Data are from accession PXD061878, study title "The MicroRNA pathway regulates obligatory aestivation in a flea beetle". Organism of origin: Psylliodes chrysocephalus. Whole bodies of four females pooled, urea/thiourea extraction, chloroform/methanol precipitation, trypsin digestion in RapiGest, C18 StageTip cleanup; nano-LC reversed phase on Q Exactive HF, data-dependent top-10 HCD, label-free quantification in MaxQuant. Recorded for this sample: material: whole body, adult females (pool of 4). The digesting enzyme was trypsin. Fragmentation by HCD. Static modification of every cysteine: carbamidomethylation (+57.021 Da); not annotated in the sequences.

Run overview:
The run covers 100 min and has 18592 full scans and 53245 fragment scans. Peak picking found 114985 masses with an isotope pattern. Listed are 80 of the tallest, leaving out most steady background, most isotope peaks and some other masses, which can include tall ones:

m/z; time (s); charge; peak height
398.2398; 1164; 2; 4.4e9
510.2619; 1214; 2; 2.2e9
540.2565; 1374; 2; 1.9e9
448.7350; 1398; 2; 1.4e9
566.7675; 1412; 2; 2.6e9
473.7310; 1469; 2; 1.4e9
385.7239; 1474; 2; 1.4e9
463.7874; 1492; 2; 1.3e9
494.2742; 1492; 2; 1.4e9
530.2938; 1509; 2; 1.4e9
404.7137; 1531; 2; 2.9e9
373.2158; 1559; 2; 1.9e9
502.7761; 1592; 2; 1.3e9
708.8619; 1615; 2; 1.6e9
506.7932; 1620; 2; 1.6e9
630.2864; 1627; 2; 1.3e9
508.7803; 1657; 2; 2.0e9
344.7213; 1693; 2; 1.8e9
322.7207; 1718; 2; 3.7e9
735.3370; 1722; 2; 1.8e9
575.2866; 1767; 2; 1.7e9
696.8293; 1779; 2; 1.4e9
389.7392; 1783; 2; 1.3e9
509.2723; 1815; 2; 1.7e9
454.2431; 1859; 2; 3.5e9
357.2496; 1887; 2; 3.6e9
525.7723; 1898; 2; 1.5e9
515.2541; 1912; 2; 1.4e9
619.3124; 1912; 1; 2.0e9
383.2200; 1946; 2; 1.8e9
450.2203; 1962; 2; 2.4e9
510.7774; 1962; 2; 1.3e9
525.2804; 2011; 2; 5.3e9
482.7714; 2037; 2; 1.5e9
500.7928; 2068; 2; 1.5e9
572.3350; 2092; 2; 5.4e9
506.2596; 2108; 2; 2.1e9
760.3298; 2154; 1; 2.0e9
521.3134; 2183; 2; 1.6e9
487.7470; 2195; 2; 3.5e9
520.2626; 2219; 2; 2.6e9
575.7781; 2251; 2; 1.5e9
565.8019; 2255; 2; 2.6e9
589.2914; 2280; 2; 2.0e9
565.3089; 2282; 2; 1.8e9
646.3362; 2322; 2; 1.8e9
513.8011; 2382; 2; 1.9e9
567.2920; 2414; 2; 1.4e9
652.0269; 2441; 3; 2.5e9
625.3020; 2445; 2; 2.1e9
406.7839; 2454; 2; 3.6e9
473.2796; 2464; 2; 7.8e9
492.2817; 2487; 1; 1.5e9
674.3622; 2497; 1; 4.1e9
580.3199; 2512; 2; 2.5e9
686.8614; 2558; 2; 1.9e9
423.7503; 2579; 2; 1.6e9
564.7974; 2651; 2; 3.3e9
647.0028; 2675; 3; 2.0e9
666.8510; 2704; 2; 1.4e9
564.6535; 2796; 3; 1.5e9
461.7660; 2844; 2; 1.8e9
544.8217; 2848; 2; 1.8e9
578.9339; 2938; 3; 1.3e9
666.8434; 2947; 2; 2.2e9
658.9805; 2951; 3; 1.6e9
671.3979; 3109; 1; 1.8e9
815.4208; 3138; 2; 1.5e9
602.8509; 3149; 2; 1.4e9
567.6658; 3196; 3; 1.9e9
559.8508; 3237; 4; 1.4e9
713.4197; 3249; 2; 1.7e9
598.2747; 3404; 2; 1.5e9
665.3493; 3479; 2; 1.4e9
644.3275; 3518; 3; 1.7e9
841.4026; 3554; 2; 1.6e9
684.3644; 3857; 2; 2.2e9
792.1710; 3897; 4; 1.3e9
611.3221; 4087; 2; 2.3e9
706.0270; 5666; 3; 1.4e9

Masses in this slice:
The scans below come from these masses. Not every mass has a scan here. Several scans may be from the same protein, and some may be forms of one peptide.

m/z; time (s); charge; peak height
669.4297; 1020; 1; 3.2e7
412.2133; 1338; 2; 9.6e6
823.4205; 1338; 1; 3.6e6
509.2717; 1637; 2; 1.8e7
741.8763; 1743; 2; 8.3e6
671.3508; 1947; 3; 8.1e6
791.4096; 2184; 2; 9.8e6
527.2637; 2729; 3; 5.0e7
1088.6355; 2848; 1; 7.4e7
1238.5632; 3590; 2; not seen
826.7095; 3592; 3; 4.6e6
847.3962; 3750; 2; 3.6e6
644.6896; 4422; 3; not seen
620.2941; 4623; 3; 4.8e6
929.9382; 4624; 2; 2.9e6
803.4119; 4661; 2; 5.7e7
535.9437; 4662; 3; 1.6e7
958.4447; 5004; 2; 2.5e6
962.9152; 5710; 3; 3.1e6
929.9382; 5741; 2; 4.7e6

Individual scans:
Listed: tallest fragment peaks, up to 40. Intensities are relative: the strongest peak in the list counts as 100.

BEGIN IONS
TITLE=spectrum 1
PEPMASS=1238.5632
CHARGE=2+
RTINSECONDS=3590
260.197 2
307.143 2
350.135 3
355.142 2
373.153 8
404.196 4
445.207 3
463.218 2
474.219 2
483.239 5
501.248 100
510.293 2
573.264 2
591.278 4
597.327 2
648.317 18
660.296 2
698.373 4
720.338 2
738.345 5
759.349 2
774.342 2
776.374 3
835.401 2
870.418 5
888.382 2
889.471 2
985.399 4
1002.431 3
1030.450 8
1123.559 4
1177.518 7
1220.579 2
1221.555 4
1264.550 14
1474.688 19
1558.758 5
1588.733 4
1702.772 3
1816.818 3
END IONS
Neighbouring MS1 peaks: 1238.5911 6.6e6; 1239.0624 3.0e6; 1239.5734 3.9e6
Labelled peaks:
- y2, 260.197
- y4, 510.293
- y5, 597.327
- y6, 698.373
- y8, 870.418
- y9, 1030.450
- y10, 1177.518
- y11, 1264.550
- y13, 1474.688
- y14, 1588.733
- y15, 1702.772
- y16, 1816.818
- b5, 474.219
- b6, 660.296
- b7, 774.342
- b8, 888.382
- b9, 1002.431
- b9-NH3, 985.399
- int. ADW, 373.153
Top hit: VTSADWNNNPISFCGDTSSYIK
Confidence: 99%
Close rivals: nothing close
Protein: Uncharacterized protein (PSYICH_LOCUS12801, A0A9P0CYG8)

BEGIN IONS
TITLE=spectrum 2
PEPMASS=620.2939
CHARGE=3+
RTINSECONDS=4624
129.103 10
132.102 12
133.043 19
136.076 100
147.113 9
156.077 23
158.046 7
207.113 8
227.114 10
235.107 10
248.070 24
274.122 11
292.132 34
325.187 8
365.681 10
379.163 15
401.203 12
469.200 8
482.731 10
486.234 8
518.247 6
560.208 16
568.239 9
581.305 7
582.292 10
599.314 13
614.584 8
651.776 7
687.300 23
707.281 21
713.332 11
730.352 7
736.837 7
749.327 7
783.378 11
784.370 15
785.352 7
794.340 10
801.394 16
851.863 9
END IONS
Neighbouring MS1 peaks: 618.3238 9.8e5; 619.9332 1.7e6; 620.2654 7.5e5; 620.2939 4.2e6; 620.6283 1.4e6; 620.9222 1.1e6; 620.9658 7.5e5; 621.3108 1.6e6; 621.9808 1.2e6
Labelled peaks:
- y1, 132.102
- y2, 292.132
- y3, 379.163
- b5, 486.234
- b6, 599.314
- b7, 730.352
- b8, 801.394
- y2-H2O, 274.122
- b5-NH3, 469.200
- b6-H2O, 581.305
- b6-NH3, 582.292
- b7-NH3, 713.332
- b8-H2O, 783.378
- b8-NH3, 784.370
- int. AY-CO, 207.113
- int. AY, 235.107
- int. SC, 248.070
- Imm-C(cam), 133.043
- Imm-Y, 136.076
Top hit: QAANTLMAYATSSGLSCL
Confidence: 90%
Close rivals: nothing close
Protein: MICOS complex subunit MIC60 (PSYICH_LOCUS14393, A0A9P0D8Y2)

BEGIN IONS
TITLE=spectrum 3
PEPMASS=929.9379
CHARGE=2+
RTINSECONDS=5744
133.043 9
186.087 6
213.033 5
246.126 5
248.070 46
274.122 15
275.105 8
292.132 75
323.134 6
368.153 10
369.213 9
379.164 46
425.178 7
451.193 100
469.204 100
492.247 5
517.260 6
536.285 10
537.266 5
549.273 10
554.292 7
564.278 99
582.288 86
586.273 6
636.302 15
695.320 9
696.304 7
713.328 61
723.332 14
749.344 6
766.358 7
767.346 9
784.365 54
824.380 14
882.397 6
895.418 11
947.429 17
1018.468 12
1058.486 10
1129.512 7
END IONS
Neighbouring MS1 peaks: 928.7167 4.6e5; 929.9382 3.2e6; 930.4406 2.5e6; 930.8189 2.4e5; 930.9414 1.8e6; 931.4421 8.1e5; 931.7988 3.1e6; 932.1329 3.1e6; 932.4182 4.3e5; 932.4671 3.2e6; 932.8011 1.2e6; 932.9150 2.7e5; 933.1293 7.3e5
Labelled peaks:
- y2, 292.132
- y3, 379.164
- y4, 492.247
- y5, 549.273
- y6, 636.302
- y7, 723.332
- y8, 824.380
- y9, 895.418
- y10, 1058.486
- y11, 1129.512
- y2-H2O, 274.122
- b4-NH3, 368.153
- b5-NH3, 469.204
- b6-NH3, 582.288
- b7-NH3, 713.328
- b8-NH3, 784.365
- b9-NH3, 947.429
- b10-NH3, 1018.468
- int. AN, 186.087
- int. SC, 248.070
- Imm-C(cam), 133.043
Top hit: QAANTLMAYATSSGLSCL
Confidence: 99%
Close rivals: nothing close
Protein: MICOS complex subunit MIC60 (PSYICH_LOCUS14393, A0A9P0D8Y2)

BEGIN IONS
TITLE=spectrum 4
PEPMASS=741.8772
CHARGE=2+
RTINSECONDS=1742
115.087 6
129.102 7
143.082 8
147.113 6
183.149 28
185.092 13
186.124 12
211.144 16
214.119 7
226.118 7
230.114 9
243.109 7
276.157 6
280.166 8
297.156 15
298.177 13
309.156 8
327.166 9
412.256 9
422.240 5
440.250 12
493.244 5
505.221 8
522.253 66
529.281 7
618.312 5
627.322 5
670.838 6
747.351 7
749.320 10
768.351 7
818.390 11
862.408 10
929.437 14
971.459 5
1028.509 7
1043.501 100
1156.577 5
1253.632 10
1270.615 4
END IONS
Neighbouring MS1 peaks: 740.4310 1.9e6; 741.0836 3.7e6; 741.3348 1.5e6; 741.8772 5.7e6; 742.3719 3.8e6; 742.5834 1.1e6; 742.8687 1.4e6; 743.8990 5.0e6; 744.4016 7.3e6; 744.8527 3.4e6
Labelled peaks:
- y1, 147.113
- y2, 276.157
- y4, 505.221
- y5, 618.312
- y6, 747.351
- y7, 818.390
- y9, 1043.501
- y9(2+), 522.253
- y10, 1156.577
- y11, 1253.632
- y11(2+), 627.322
- y12(2+), 670.838
- b2, 143.082
- b3, 230.114
- b4, 327.166
- b5, 440.250
- y1-H2O, 129.102
- b4-H2O, 309.156
- b5-H2O, 422.240
- a2, 115.087
- a5, 412.256
- int. PI-CO, 183.149
- int. SP, 185.092
- int. PI, 211.144
- int. PQ, 226.118
- int. SPI-H2O, 280.166
- int. PQA, 297.156
- int. SPI, 298.177
Top hit: AASPIPQAELNDEK
Confidence: 99%
Close rivals: nothing close
Protein: MICOS complex subunit MIC60 (PSYICH_LOCUS14393, A0A9P0D8Y2)
Likely interfering peptide: NVNQVSYSVGAMSK, charge 2, m/z 742.37; its peaks: b2 214.119, y5 493.244, y9 929.437, y10 1028.509, y12 1270.615

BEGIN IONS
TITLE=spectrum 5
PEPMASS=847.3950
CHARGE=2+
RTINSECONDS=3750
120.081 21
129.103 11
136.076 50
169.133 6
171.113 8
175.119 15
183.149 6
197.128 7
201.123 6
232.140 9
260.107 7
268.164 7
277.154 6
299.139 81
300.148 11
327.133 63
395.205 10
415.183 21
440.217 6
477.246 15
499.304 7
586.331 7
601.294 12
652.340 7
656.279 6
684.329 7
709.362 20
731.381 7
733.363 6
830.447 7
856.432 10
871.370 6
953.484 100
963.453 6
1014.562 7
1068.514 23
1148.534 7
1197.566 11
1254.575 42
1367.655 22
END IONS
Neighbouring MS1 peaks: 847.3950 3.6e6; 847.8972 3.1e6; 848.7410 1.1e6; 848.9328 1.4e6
Labelled peaks:
- y1, 175.119
- y2, 232.140
- y3, 395.205
- y6, 652.340
- y7, 709.362
- y8, 856.432
- y9, 953.484
- y9(2+), 477.246
- y10, 1068.514
- y11, 1197.566
- y12, 1254.575
- y13, 1367.655
- y13(2+), 684.329
- b2, 327.133
- b3, 440.217
- a2, 299.139
- int. LG, 171.113
- int. SI, 201.123
- int. YL, 277.154
- int. LGED, 415.183
- Imm-F, 120.081
- Imm-Y, 136.076
Top hit: YYLGEDPFGGSIYGR
Confidence: 99%
Close rivals: nothing close
Protein: Serine/arginine repetitive matrix protein 1 (PSYICH_LOCUS10072, A0A9P0D197)

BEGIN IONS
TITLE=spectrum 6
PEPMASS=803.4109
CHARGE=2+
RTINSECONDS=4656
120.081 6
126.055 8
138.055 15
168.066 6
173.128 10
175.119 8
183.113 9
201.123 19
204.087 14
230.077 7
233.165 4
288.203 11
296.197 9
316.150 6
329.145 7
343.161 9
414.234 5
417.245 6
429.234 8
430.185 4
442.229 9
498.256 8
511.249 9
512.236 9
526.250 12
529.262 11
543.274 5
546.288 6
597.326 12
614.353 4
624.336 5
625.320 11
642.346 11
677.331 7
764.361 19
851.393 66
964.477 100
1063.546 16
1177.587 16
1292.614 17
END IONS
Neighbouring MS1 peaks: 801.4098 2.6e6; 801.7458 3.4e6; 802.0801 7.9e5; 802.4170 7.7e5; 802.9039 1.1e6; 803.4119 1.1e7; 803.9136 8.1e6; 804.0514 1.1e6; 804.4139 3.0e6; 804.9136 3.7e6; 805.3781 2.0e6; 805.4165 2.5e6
Labelled peaks:
- y1, 175.119
- y2, 288.203
- y3, 417.245
- y4, 546.288
- y5, 677.331
- y6, 764.361
- y7, 851.393
- y8, 964.477
- y9, 1063.546
- y10, 1177.587
- y11, 1292.614
- b2, 201.123
- b4, 429.234
- b5, 543.274
- b6, 642.346
- y4-NH3, 529.262
- b2-H2O, 183.113
- b3-H2O, 296.197
- b5-NH3, 526.250
- b6-H2O, 624.336
- b6-NH3, 625.320
- a2, 173.128
- a6, 614.353
- int. DN, 230.077
- int. SLD, 316.150
- int. DNV, 329.145
- int. LDN, 343.161
- int. NVIS, 414.234
- int. LDNV, 442.229
Top hit: LSLDNVISSMEELR
Confidence: 99%
Close rivals: nothing close
Protein: Uncharacterized protein (PSYICH_LOCUS12801, A0A9P0CYG8)

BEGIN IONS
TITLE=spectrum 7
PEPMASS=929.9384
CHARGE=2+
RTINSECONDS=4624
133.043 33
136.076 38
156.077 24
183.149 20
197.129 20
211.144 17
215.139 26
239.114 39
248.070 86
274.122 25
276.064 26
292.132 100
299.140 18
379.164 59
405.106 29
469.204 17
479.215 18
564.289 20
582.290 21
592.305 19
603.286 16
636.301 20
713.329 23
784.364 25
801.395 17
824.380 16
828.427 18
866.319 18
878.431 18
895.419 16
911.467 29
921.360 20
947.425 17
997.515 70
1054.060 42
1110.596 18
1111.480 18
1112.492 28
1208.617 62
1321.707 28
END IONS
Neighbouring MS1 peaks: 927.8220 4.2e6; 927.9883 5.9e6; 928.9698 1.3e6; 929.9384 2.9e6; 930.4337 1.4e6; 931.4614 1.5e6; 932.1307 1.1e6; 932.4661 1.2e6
The same precursor as scan 3, but 19 min earlier. The peaks in common include scan 3's y2, y3, y6, y8 and y9.
Labelled peaks:
- y2, 292.132
- y3, 379.164
- y6, 636.301
- y8, 824.380
- y9, 895.419
- b8, 801.395
- y2-H2O, 274.122
- b5-NH3, 469.204
- b6-NH3, 582.290
- b7-NH3, 713.329
- b8-NH3, 784.364
- b9-NH3, 947.425
- Imm-C(cam), 133.043
- Imm-Y, 136.076
Top hit: QAANTLMAYATSSGLSCL
Confidence: 90%
Close rivals: nothing close
Protein: MICOS complex subunit MIC60 (PSYICH_LOCUS14393, A0A9P0D8Y2)

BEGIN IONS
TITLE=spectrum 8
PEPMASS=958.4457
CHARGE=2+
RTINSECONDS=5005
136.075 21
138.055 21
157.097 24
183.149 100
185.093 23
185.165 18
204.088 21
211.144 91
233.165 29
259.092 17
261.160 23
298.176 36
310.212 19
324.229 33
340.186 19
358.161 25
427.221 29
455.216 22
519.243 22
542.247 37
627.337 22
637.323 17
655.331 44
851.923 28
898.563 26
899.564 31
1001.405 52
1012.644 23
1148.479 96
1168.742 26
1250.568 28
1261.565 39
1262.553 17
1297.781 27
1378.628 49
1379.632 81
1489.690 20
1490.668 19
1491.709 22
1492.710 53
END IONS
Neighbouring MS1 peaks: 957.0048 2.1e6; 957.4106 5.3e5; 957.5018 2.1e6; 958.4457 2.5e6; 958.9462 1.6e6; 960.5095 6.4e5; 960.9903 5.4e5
Labelled peaks:
- y8, 1001.405
- y9, 1148.479
- y10, 1261.565
- y12, 1489.690
- b2, 185.093
- b3, 298.176
- b4, 427.221
- b5, 542.247
- b6, 655.331
- b6-H2O, 637.323
- a2, 157.097
- a6, 627.337
- int. PLE, 340.186
- int. LED, 358.161
- int. PLED, 455.216
- Imm-Y, 136.075
Top hit: SPLEDLIFGMEDCVYK
Confidence: 90%
Close rivals: nothing close
Protein: Uncharacterized protein (PSYICH_LOCUS11730, A0A9P0D3P5)

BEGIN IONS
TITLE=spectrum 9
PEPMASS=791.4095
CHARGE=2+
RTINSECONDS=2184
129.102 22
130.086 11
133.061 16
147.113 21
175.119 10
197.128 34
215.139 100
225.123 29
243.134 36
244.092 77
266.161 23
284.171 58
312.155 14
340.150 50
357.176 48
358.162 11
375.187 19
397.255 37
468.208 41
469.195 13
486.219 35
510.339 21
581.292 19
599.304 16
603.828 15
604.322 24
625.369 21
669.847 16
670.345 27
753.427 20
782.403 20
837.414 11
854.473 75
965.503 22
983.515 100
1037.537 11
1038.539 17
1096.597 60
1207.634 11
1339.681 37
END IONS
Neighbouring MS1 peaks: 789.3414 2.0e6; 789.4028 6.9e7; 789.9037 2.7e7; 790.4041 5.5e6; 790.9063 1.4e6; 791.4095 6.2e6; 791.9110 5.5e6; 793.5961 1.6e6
Labelled peaks:
- y1, 147.113
- y2, 284.171
- y3, 397.255
- y4, 510.339
- y5, 625.369
- y6, 753.427
- y7, 854.473
- y8, 983.515
- y9, 1096.597
- y11, 1339.681
- y11(2+), 670.345
- b2, 243.134
- b3, 358.162
- b4, 486.219
- b5, 599.304
- y1-H2O, 129.102
- y1-NH3, 130.086
- y2-H2O, 266.161
- y8-H2O, 965.503
- y10-NH3, 1207.634
- y10-H2O(2+), 603.828
- y10-NH3(2+), 604.322
- b2-H2O, 225.123
- b3-H2O, 340.150
- b4-H2O, 468.208
- b4-NH3, 469.195
- b5-H2O, 581.292
- a2, 215.139
- precursor-H2O(2+), 782.403
- int. DQ, 244.092
- int. IDQ, 357.176
Top hit: EIDQLETQDILHK
Confidence: 99%
Close rivals: nothing close
Protein: Uncharacterized protein (PSYICH_LOCUS12801, A0A9P0CYG8)

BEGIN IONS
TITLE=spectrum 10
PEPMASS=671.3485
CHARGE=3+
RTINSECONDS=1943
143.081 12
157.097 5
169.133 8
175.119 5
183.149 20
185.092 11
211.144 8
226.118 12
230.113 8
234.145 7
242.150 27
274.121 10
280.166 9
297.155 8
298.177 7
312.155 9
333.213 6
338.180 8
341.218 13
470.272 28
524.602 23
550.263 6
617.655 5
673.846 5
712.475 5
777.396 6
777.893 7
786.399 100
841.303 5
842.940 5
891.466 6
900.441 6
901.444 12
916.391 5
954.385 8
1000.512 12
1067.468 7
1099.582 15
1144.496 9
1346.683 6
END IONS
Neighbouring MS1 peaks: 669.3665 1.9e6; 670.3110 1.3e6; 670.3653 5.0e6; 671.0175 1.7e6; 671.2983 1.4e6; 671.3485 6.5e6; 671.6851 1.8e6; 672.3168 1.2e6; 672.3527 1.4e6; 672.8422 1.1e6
Labelled peaks:
- y2, 234.145
- y3, 333.213
- y12, 1346.683
- y12(2+), 673.846
- y14(2+), 786.399
- y15(2+), 842.940
- y16(2+), 891.466
- b2, 143.081
- b3, 230.113
- y14-H2O(2+), 777.396
- y14-NH3(2+), 777.893
- int. SPI-H2O, 280.166
- int. PQA, 297.155
- int. SPI, 298.177
Top hit: AASPIPQAELNDEKVDVSK at M+1
Confidence: 90%
Close rivals: nothing close
Protein: MICOS complex subunit MIC60 (PSYICH_LOCUS14393, A0A9P0D8Y2)

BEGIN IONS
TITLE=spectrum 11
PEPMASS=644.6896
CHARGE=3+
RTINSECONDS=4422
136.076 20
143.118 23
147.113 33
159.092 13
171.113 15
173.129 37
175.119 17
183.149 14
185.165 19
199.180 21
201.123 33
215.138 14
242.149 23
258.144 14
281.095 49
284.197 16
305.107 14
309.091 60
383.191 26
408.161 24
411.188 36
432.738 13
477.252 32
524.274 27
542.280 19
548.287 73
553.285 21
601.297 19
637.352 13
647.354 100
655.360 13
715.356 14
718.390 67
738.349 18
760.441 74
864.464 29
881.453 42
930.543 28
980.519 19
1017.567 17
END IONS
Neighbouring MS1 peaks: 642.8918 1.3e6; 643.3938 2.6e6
Labelled peaks: -
Top hit: unidentified

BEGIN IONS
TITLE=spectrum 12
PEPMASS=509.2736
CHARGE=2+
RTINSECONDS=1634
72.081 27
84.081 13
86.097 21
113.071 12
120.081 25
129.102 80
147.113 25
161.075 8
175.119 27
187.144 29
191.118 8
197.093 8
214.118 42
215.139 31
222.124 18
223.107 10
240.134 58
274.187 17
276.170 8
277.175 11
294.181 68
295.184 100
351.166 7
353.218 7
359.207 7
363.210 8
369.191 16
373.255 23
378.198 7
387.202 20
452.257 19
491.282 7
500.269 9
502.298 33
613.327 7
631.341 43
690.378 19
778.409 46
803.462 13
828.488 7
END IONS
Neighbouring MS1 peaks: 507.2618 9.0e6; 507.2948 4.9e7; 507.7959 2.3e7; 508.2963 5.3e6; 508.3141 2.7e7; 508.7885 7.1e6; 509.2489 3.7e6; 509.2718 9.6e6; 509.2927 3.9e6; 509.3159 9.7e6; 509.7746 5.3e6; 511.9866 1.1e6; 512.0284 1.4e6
Labelled peaks:
- y1, 175.119
- y2, 274.187
- y3, 373.255
- y4, 502.298
- y5, 631.341
- y6, 778.409
- b2, 240.134
- b3, 387.202
- y5-H2O, 613.327
- b2-H2O, 222.124
- b2-NH3, 223.107
- b3-H2O, 369.191
- a3, 359.207
- precursor-H2O(2+), 500.269
- int. KF, 276.170
- Imm-V, 72.081
- Imm-K-NH3, 84.081
- Imm-F, 120.081
Top hit: (pyro)-QKFEEVVR
Confidence: 99%
Close rivals: nothing close
Protein: Uncharacterized protein (PSYICH_LOCUS12801, A0A9P0CYG8)

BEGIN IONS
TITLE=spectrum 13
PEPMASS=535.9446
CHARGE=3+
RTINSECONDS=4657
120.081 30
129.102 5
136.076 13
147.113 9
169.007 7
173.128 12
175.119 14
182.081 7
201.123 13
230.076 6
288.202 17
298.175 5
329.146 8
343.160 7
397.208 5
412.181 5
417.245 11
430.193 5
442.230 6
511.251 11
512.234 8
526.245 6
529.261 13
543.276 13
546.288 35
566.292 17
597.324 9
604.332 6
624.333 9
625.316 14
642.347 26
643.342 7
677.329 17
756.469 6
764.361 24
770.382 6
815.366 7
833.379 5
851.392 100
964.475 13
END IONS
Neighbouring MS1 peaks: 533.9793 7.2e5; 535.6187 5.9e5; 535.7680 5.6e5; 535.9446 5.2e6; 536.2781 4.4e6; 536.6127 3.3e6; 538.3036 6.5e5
The same neutral mass as scan 6, in a different charge state and at about the same time. The peaks in common include that scan's y1, y2, y3, y4, y5, y6, y7 and y8.
Labelled peaks:
- y1, 175.119
- y2, 288.202
- y3, 417.245
- y4, 546.288
- y5, 677.329
- y6, 764.361
- y7, 851.392
- y8, 964.475
- b2, 201.123
- b5, 543.276
- b6, 642.347
- y4-NH3, 529.261
- y7-H2O, 833.379
- b5-NH3, 526.245
- b6-H2O, 624.333
- b6-NH3, 625.316
- a2, 173.128
- int. DN, 230.076
- int. DNV, 329.146
- int. LDN, 343.160
- int. SLDN, 430.193
- int. LDNV, 442.230
Top hit: LSLDNVISSMEELR
Confidence: 99%
Close rivals: nothing close
Protein: Uncharacterized protein (PSYICH_LOCUS12801, A0A9P0CYG8)

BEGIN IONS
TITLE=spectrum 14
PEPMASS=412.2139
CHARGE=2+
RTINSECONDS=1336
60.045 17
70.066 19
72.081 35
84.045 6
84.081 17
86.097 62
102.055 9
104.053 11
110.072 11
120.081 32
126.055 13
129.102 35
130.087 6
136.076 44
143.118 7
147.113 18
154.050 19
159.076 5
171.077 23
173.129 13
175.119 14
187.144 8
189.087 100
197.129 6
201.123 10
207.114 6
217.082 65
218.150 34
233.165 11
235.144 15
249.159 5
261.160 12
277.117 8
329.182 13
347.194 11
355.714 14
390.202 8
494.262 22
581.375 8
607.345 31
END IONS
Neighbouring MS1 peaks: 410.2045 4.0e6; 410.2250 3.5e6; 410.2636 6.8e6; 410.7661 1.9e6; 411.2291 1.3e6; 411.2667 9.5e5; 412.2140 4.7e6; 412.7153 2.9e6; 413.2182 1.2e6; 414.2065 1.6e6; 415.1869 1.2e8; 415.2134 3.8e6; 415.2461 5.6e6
Labelled peaks:
- y1, 147.113
- y2, 218.150
- y3, 347.194
- y4, 494.262
- y5, 607.345
- b2, 217.082
- y1-H2O, 129.102
- y1-NH3, 130.087
- y2-NH3, 201.123
- y3-H2O, 329.182
- a1, 60.045
- a2, 189.087
- int. LF-CO, 233.165
- int. LF, 261.160
- int. FE, 277.117
- int. ELF, 390.202
- Imm-E-H2O, 84.045
- Imm-K-NH3, 84.081
- Imm-L/I, 86.097
- Imm-E, 102.055
- Imm-F, 120.081
Top hit: SELFEAK
Confidence: 99%
Close rivals: nothing close
Protein: Uncharacterized protein (PSYICH_LOCUS12801, A0A9P0CYG8)

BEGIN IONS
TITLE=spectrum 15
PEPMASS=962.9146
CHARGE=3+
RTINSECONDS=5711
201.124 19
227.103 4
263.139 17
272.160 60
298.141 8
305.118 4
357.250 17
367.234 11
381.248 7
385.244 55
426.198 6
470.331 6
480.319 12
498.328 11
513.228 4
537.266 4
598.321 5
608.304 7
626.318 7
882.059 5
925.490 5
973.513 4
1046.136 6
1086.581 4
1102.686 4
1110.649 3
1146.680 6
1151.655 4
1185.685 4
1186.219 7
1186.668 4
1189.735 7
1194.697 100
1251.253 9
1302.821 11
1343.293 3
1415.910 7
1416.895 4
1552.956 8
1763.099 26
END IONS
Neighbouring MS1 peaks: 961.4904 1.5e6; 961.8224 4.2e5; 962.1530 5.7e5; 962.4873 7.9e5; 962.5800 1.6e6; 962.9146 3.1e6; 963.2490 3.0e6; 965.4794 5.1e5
Labelled peaks:
- y9, 1102.686
- y10, 1189.735
- y11, 1302.821
- y12, 1415.910
- y13, 1552.956
- y15, 1763.099
- y15(2+), 882.059
- y19(2+), 1046.136
- y20(2+), 1110.649
- y22(2+), 1194.697
- y23(2+), 1251.253
- y25(2+), 1343.293
- b2, 201.124
- b3, 272.160
- b4, 385.244
- b5, 498.328
- b23(2+), 1186.668
- y22-H2O(2+), 1185.685
- b4-H2O, 367.234
- b5-H2O, 480.319
- a4, 357.250
- a5, 470.331
- int. PAE, 298.141
- int. PAEGA, 426.198
- int. PAEGAS, 513.228
Top hit: TVALIPAEGASLPIHLLSFLQSLLLIR at M+1
Confidence: 99%
Close rivals: nothing close
Protein: MICOS complex subunit MIC60 (PSYICH_LOCUS14393, A0A9P0D8Y2)

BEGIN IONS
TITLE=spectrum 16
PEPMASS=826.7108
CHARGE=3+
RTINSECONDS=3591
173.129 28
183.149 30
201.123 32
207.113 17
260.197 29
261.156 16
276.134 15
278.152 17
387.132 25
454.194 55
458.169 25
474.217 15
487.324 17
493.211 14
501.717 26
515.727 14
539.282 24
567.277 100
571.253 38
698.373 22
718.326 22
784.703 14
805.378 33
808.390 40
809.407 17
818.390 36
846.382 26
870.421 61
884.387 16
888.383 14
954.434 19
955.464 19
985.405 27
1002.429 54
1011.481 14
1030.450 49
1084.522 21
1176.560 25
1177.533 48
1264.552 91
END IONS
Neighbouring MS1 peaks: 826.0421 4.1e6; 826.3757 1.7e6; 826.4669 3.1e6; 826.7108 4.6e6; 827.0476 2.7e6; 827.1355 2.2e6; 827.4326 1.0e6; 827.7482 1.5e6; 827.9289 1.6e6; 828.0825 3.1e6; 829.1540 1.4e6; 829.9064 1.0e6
Labelled peaks:
- y2, 260.197
- y6, 698.373
- y8, 870.421
- y9, 1030.450
- y9(2+), 515.727
- y11, 1264.552
- b2, 201.123
- b5, 474.217
- b8, 888.383
- b9, 1002.429
- b9-NH3, 985.405
- a2, 173.129
Top hit: VTSADWNNNPISFCGDTSSYIK at M+2
Confidence: 90%
Close rivals: nothing close
Protein: Uncharacterized protein (PSYICH_LOCUS12801, A0A9P0CYG8)

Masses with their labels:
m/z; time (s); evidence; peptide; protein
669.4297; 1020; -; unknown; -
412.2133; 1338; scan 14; SELFEAK; Uncharacterized protein (A0A9P0CYG8)
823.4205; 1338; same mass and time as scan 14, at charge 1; SELFEAK; Uncharacterized protein (A0A9P0CYG8)
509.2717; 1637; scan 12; (pyro)-QKFEEVVR; Uncharacterized protein (A0A9P0CYG8)
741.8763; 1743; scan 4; AASPIPQAELNDEK; MICOS complex subunit MIC60 (A0A9P0D8Y2)
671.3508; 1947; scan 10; AASPIPQAELNDEKVDVSK at M+1; MICOS complex subunit MIC60 (A0A9P0D8Y2)
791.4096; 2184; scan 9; EIDQLETQDILHK; Uncharacterized protein (A0A9P0CYG8)
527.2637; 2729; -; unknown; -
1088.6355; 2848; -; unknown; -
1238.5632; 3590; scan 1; VTSADWNNNPISFCGDTSSYIK; Uncharacterized protein (A0A9P0CYG8)
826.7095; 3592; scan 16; VTSADWNNNPISFCGDTSSYIK at M+2; Uncharacterized protein (A0A9P0CYG8)
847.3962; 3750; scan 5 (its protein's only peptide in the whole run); YYLGEDPFGGSIYGR; Serine/arginine repetitive matrix protein 1 (A0A9P0D197) (rests on one peptide)
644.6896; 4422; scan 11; unknown; -
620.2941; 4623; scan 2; QAANTLMAYATSSGLSCL; MICOS complex subunit MIC60 (A0A9P0D8Y2)
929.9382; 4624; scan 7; QAANTLMAYATSSGLSCL; MICOS complex subunit MIC60 (A0A9P0D8Y2)
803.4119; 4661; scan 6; LSLDNVISSMEELR; Uncharacterized protein (A0A9P0CYG8)
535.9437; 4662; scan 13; LSLDNVISSMEELR; Uncharacterized protein (A0A9P0CYG8)
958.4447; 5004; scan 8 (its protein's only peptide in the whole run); SPLEDLIFGMEDCVYK; Uncharacterized protein (A0A9P0D3P5) (rests on one peptide)
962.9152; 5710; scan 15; TVALIPAEGASLPIHLLSFLQSLLLIR at M+1; MICOS complex subunit MIC60 (A0A9P0D8Y2)
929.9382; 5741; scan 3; QAANTLMAYATSSGLSCL; MICOS complex subunit MIC60 (A0A9P0D8Y2)

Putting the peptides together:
- Scans 1, 6, 9, 12, 13, 14 and 16: 5 peptides of Uncharacterized protein (PSYICH_LOCUS12801, A0A9P0CYG8). These scans cover residues 29-35, 51-71, 89-102 and 105-126 of its 149 residues.
- Scans 2, 3, 4, 7, 10 and 15: 4 peptides of MICOS complex subunit MIC60 (PSYICH_LOCUS14393, A0A9P0D8Y2). These scans cover residues 609-654 and 706-723 of its 723 residues.